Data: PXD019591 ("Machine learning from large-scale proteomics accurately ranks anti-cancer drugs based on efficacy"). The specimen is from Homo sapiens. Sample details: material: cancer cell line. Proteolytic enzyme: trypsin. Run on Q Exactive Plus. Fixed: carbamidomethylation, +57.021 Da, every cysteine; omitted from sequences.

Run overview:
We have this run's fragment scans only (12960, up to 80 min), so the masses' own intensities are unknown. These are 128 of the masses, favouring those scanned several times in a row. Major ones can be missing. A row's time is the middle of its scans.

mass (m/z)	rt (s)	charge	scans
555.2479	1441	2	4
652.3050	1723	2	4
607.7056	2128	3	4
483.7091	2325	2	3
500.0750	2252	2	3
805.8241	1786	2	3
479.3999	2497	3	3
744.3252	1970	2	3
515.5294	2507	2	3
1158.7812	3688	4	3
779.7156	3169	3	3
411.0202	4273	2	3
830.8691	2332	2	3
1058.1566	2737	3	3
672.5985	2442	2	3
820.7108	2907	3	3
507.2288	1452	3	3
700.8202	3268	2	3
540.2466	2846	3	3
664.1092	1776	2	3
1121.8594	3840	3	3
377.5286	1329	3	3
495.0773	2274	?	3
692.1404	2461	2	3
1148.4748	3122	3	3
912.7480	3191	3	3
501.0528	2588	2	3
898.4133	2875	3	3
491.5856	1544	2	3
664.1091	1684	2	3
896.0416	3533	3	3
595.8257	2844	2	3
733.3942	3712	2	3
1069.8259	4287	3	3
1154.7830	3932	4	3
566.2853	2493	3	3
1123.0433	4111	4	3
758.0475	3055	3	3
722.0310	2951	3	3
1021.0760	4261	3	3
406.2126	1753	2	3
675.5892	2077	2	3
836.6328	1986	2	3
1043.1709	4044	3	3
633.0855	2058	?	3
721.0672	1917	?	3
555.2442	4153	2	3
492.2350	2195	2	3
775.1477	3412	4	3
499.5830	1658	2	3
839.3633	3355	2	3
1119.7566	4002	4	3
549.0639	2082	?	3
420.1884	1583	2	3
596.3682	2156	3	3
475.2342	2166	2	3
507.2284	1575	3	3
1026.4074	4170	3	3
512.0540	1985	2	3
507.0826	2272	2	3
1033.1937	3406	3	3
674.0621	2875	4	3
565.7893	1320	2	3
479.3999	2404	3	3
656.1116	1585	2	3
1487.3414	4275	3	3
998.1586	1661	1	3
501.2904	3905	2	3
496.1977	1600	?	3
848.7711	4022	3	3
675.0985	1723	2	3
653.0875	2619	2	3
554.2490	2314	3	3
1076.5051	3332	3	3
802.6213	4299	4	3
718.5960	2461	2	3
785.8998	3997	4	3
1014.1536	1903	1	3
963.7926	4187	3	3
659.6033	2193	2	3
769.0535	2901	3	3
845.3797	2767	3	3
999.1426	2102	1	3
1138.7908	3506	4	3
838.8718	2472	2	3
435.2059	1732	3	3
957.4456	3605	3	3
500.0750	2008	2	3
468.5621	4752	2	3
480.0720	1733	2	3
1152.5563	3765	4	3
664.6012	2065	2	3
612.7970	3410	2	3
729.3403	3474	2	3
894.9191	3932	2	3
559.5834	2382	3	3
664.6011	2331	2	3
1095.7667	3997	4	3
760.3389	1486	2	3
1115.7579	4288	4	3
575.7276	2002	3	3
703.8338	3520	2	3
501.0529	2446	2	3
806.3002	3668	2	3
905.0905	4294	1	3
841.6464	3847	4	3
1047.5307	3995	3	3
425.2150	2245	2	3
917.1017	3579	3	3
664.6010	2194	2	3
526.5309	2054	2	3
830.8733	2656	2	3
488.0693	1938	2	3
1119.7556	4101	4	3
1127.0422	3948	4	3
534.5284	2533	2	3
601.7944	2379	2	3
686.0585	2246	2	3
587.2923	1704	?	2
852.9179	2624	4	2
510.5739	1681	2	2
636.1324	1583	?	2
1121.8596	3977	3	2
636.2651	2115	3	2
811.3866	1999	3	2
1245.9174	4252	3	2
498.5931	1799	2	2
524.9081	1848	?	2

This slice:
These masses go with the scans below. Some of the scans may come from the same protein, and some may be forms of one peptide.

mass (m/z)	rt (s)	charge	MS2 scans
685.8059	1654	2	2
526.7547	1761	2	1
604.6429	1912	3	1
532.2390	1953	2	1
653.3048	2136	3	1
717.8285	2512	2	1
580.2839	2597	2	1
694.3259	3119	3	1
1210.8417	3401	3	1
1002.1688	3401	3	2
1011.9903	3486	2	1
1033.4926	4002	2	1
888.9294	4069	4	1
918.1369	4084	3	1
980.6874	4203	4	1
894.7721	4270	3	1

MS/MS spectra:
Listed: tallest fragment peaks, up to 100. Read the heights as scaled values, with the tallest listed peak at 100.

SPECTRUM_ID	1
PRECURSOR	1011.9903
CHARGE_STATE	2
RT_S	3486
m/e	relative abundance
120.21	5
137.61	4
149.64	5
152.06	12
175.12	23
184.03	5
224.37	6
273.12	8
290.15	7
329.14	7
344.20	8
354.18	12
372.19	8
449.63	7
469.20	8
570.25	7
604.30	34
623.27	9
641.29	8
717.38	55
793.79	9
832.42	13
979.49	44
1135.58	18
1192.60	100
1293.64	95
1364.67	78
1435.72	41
Fragment matches:
ion	m/z
y1 +R	175.12
y2 +D	290.15
y5 +SNL	604.30
y6 +I	717.38
y7 +D	832.42
y8 +F	979.49
y10 +GV	1135.58
y11 +G	1192.60
y12 +T	1293.64
y13 +A	1364.67
y14 +A	1435.72
b4	273.12
b5 +V	372.19
b5-H2O	354.18
b6-H2O	469.20
b7-H2O	570.25
b8-H2O	641.29
int(GGVD)	329.14
First choice: GTGGVDTAATGGVFDISNLDR - confident, 99%

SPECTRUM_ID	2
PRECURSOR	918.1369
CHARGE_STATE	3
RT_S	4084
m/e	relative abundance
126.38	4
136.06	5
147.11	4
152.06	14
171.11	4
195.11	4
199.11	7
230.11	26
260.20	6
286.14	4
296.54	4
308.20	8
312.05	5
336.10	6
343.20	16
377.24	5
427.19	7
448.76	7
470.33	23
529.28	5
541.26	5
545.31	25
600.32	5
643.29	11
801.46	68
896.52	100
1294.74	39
Fragment matches:
ion	m/z
y1 +K	147.11
y2 +L	260.20
y4 +PI	470.33
y8	896.52
y8++	448.76
y12	1294.74
y15++ +PPL	801.46
b2 +TQ	230.11
b3 +L	343.20
b4 +W	529.28
b5 +A	600.32
int(PT-CO)	171.11
int(PP)	195.11
int(PT)	199.11
int(PTS)	286.14
int(PPL)	308.20
int(PGT(+79.97))	336.10
int(PSQN)	427.19
int(PGT(+79.97)PPL)	643.29
First choice: TQLWASEPGT(+79.97)PPLPTSLPSQNPILK - tentative, 45%; else TQLWAS(+79.97)EPGTPPLPTSLPSQNPILK - tentative, 45%

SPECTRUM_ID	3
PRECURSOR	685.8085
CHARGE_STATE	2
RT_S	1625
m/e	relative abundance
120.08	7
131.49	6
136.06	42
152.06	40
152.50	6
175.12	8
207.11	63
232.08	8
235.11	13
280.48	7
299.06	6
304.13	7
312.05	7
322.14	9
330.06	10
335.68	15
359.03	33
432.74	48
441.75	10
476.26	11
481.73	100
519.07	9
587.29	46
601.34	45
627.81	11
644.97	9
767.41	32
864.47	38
Fragment matches:
ion	m/z
y1 +R	175.12
y5	601.34
y8++ +PPS(+79.97)	481.73
b2 +SF	235.11
b3 +S	322.14
y6-H3PO4++	335.68
y7-H3PO4	767.41
y8-H3PO4	864.47
y8-H3PO4++	432.74
y9-H3PO4++	476.26
b3-H2O	304.13
a2	207.11
imm. F	120.08
First choice: SFSSPPS(+79.97)PSNKR - confident, 99%

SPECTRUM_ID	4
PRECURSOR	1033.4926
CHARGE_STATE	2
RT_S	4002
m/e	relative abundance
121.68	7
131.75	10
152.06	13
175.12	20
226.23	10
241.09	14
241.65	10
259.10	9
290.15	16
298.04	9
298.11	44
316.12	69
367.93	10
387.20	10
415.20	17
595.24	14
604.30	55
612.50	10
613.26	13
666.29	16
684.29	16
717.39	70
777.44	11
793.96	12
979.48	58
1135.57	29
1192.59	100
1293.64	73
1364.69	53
Relative to scan 1, this peptide measures about 43.00 Da heavier. Recurring here: scan 1's y2, y5, y6, y8, y10, y11, y12 and y13. Shifted by that mass: scan 1's b4 to 316.12, b5 to 415.20.
Fragment matches:
ion	m/z
y1 +R	175.12
y2 +D	290.15
y5 +SNL	604.30
y6 +I	717.39
y8 +FD	979.48
y10 +GV	1135.57
y11 +G	1192.59
y12 +T	1293.64
y13 +A	1364.69
b3 +(+43.01)-GTG	259.10
b4 +G	316.12
b5 +V	415.20
b3-H2O	241.09
b4-H2O	298.11
b7-H2O	613.26
b8-H2O	684.29
a5	387.20
First choice: (+43.01)-GTGGVDTAATGGVFDISNLDR - fairly confident, 85%; else none of these - doubtful, 15%

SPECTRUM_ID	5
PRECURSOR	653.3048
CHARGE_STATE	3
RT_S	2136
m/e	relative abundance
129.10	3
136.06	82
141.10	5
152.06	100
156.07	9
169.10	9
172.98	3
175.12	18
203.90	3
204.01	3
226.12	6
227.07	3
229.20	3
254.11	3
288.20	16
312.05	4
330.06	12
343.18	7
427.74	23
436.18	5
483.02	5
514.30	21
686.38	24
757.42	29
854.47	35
Fragment matches:
ion	m/z
y1 +R	175.12
y2 +I	288.20
y4 +PE	514.30
y6 +AT	686.38
y7 +A	757.42
y8 +P	854.47
y8++	427.74
First choice: GNKSPS(+79.97)PPDGSPAATPEIR - tentative, 40%; else GNKS(+79.97)PSPPDGSPAATPEIR - doubtful, 30%; else GNKSPSPPDGS(+79.97)PAATPEIR - doubtful, 20%

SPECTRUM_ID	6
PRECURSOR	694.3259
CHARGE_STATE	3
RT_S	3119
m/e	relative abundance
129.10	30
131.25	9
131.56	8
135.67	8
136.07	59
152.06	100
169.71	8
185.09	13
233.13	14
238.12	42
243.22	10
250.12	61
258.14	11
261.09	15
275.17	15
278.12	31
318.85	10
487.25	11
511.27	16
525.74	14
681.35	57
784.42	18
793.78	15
Fragment matches:
ion	m/z
y2 +QK	275.17
y4 +PD	487.25
y6 +PP	681.35
b2 +NY	278.12
y1-H2O	129.10
y2-NH3	258.14
b2-NH3	261.09
a2	250.12
First choice: NYDPYKPLDIT(+79.97)PPPDQK - leaning, 80%; else NYDPY(+79.97)KPLDITPPPDQK - doubtful, 10%

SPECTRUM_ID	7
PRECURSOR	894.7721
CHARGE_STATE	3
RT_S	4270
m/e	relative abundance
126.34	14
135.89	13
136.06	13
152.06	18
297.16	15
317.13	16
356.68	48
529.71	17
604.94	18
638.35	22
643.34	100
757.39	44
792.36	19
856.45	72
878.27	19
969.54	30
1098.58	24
Fragment matches:
ion	m/z
y6	643.34
y7 +N	757.39
y8 +V	856.45
y9 +I	969.54
y10 +E	1098.58
int(PQA)	297.16
int(PLQGLE)	638.35
First choice: SSGTASSVAFT(+79.97)PLQGLEIVNPQAAEK - doubtful, 20%; else S(+79.97)SGTASSVAFTPLQGLEIVNPQAAEK - doubtful, 10%; else SS(+79.97)GTASSVAFTPLQGLEIVNPQAAEK - doubtful, 10%; else SSGTAS(+79.97)SVAFTPLQGLEIVNPQAAEK - doubtful, 10%; else none of these - tentative, 50%

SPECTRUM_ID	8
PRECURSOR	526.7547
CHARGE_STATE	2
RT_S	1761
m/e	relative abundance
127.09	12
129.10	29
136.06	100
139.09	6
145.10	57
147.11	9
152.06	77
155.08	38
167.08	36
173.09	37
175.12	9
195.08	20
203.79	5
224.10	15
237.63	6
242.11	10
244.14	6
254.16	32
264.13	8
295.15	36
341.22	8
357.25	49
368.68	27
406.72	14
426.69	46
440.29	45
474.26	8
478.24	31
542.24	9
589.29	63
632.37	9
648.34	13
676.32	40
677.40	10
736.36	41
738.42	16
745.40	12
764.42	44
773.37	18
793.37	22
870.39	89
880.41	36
Fragment matches:
ion	m/z
y1 +K	147.11
y3 +PL	357.25
y6 +PTT(+79.97)	736.36
y6++	368.68
y7 +G	793.37
y8 +S	880.41
b2 +AT	173.09
y1-H2O	129.10
y4-H3PO4	440.29
b2-H2O	155.08
b3-H2O	242.11
a2	145.10
First choice: ATSGPTT(+79.97)PLK - confident, 98%

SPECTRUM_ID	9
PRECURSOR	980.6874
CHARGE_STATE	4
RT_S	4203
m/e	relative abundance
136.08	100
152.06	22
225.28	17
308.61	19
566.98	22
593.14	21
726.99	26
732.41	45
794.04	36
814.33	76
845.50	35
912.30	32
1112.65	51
Fragment matches:
ion	m/z
y6	732.41
y7 +L	845.50
y10 +GPL	1112.65
imm. Y	136.08
First choice: TFQQIQEEEDDDYPGSYS(+79.97)PQDPSAGPLLTEELIK - doubtful, 20%; else TFQQIQEEEDDDYPGSY(+79.97)SPQDPSAGPLLTEELIK - doubtful, 15%; else TFQQIQEEEDDDY(+79.97)PGSYSPQDPSAGPLLTEELIK - doubtful, 15%; else none of these - tentative, 50%

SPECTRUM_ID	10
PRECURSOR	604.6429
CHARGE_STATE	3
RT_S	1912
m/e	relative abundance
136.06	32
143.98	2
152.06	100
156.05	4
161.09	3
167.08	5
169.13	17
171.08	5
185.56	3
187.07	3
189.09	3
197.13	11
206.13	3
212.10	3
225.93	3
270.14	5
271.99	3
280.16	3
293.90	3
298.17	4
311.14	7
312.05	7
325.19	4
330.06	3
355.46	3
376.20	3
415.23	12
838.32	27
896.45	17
Fragment matches: none
First choice: no confident match

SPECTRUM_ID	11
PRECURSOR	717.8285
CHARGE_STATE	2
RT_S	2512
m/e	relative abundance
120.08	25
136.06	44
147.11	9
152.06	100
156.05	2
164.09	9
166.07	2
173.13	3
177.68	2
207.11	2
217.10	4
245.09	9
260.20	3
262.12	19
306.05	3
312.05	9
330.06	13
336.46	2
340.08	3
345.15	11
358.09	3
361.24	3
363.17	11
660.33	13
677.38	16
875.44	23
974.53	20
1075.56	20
Fragment matches:
ion	m/z
y1 +K	147.11
y2 +L	260.20
y3 +T	361.24
y7	677.38
b2 +FN	262.12
b3 +T	363.17
y9-H3PO4	875.44
y11-H3PO4	1075.56
b2-NH3	245.09
b3-H2O	345.15
imm. F	120.08
First choice: FNTVS(+79.97)ESGTATLK - fairly confident, 95%

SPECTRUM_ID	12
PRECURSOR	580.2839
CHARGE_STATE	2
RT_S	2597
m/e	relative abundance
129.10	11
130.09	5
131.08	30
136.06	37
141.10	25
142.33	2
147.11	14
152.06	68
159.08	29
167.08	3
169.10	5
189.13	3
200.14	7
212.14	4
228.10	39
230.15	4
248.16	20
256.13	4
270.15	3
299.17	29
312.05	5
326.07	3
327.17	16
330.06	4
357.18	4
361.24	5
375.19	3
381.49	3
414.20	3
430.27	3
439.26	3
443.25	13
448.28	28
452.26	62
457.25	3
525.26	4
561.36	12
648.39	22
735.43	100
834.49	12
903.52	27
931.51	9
Fragment matches:
ion	m/z
y1 +K	147.11
y2 +T	248.16
y3 +L	361.24
y4 +S	448.28
y5 +I	561.36
y6 +S	648.39
y7 +S	735.43
y8 +V	834.49
b2 +SA	159.08
b3 +S(+79.97)	326.07
y1-H2O	129.10
y1-NH3	130.09
y2-H2O	230.15
y4-H2O	430.27
y9-H3PO4	903.52
y9-H3PO4++	452.26
b3-H3PO4	228.10
b4-H3PO4	327.17
b5-H3PO4	414.20
a2	131.08
int(SSIS)	375.19
First choice: SAS(+79.97)VSSISLTK - confident, 99%

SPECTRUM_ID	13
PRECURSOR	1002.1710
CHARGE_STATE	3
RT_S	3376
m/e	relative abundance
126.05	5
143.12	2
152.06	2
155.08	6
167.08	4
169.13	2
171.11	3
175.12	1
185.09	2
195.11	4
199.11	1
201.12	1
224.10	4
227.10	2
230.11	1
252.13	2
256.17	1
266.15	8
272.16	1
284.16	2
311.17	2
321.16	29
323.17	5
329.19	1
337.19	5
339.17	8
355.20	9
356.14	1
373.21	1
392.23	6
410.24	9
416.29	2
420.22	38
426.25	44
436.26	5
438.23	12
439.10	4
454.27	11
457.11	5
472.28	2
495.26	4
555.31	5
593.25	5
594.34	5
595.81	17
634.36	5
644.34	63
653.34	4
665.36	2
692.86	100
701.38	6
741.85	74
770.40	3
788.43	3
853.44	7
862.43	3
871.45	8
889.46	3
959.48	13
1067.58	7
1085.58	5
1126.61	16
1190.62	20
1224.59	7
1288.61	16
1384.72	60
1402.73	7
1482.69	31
Fragment matches:
ion	m/z
y1 +R	175.12
y3 +GP	329.19
y4 +P	426.25
y5 +S(+79.97)	593.25
y11	1288.61
y13 +PP	1482.69
y13++	741.85
b2 +AV	171.11
b3 +T	272.16
b4 +T	373.21
b5 +V	472.28
b7 +TQ	701.38
b8 +S	788.43
b9 +T	889.46
b11 +PV	1085.58
y5-H3PO4	495.26
y6-H3PO4	594.34
y11-H3PO4	1190.62
y11-H3PO4++	595.81
y12-H3PO4++	644.34
y13-H3PO4	1384.72
y13-H3PO4++	692.86
b4-H2O	355.20
b5-H2O	454.27
b6-H2O	555.31
b8-H2O	770.40
b9-H2O	871.45
b11-H2O	1067.58
a2	143.12
int(PG)	155.08
int(PS-H2O)	167.08
int(PS)	185.09
int(PP)	195.11
int(TP)	199.11
int(VT)	201.12
int(PE)	227.10
int(TQ)	230.11
int(PGP)	252.13
int(PSV-H2O)	266.15
int(PSV)	284.16
int(PGPS)	339.17
int(PEE)	356.14
int(PGPSV)	438.23
First choice: AVTTVTQSTPVPGPSVPPPEELQVS(+79.97)PGPR - confident, 99%

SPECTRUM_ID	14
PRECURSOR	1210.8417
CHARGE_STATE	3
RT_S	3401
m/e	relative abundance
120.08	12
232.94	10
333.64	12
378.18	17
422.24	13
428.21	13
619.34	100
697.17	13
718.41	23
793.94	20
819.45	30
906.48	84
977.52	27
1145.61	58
Fragment matches:
ion	m/z
y6	619.34
y7 +V	718.41
y8 +T	819.45
y9 +S	906.48
y10 +A	977.52
y12 +PA	1145.61
int(PAAST)	428.21
imm. F	120.08
First choice: ENGTSDESSSEQAAFNCFAQASS(+79.97)PAASTVGTSNLK - doubtful, 30%; else ENGTSDESSSEQAAFNCFAQAS(+79.97)SPAASTVGTSNLK - doubtful, 10%; else none of these - tentative, 60%

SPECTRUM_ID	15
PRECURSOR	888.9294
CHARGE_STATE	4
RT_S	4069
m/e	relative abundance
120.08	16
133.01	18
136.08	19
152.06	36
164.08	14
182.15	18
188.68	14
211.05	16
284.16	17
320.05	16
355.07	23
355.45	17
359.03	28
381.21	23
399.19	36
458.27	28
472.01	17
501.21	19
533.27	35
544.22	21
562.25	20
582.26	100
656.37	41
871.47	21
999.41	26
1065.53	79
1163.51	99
Fragment matches:
ion	m/z
y4	458.27
y6 +PT	656.37
y10	1163.51
y10++	582.26
y10-H3PO4	1065.53
y10-H3PO4++	533.27
int(PSV)	284.16
int(PSVD)	399.19
int(PSVDY)	562.25
imm. Y	136.08
First choice: SLGGSSLTETEAAPSLTLPSVDYIPQDS(+79.97)PTPSVR - tentative, 60%; else none of these - tentative, 40%

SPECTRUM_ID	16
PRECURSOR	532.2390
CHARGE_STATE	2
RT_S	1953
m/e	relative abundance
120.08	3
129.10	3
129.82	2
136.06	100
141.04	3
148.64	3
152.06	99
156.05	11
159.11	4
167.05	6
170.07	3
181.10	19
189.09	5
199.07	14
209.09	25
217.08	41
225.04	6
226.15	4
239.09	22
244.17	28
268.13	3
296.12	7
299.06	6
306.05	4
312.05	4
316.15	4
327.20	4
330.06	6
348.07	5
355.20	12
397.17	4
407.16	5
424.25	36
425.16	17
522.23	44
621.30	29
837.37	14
Fragment matches:
ion	m/z
y2 +PK	244.17
y4 +PT(+79.97)	522.23
y5 +V	621.30
y7 +SE	837.37
y1-H2O	129.10
y2-H2O	226.15
y3-H3PO4	327.20
y4-H3PO4	424.25
b2-H2O	209.09
b3-H2O	296.12
b4-H2O	425.16
int(SEV)	316.15
First choice: EPSEVPT(+79.97)PK - confident, 99%

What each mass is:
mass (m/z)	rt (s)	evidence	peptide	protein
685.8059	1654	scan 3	SFSSPPS(+79.97)PSNKR	C6orf132
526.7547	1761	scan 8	ATSGPTT(+79.97)PLK	C6orf132
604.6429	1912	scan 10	unknown	-
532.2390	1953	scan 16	EPSEVPT(+79.97)PK	HMGA1
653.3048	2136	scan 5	GNKSPS(+79.97)PPDGSPAATPEIR (site uncertain)	BIN1
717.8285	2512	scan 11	FNTVS(+79.97)ESGTATLK	C6orf132
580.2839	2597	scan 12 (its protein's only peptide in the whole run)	SAS(+79.97)VSSISLTK	SOS1 (rests on one peptide)
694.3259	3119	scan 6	NYDPYKPLDIT(+79.97)PPPDQK (site uncertain)	PARP4
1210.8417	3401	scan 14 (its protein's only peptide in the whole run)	ENGTSDESSSEQAAFNCFAQASS(+79.97)PAASTVGTSNLK (only a guess)	TBX3, if the peptide is right (rests on one peptide)
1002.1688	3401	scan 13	AVTTVTQSTPVPGPSVPPPEELQVS(+79.97)PGPR	HCFC1
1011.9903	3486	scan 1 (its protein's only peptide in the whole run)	GTGGVDTAATGGVFDISNLDR	CKMT1A (rests on one peptide)
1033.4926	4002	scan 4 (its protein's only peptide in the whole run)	(+43.01)-GTGGVDTAATGGVFDISNLDR	CKMT1A (rests on one peptide)
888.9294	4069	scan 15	SLGGSSLTETEAAPSLTLPSVDYIPQDS(+79.97)PTPSVR (uncertain)	C6orf132, if the peptide is right
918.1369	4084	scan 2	TQLWASEPGT(+79.97)PPLPTSLPSQNPILK (site uncertain)	SRRT
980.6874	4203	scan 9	TFQQIQEEEDDDYPGSYS(+79.97)PQDPSAGPLLTEELIK (only a guess)	RPRD1B, if the peptide is right
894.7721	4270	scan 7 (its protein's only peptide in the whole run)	SSGTASSVAFT(+79.97)PLQGLEIVNPQAAEK (only a guess)	PRPF31, if the peptide is right (rests on one peptide)

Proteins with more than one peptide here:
- Scans 3, 8 and 11: 3 peptides of Uncharacterized protein C6orf132 (C6orf132, Q5T0Z8). These scans cover residues 58-70, 675-684 and 963-974 of its 1188 residues. Scan 15 may belong here too.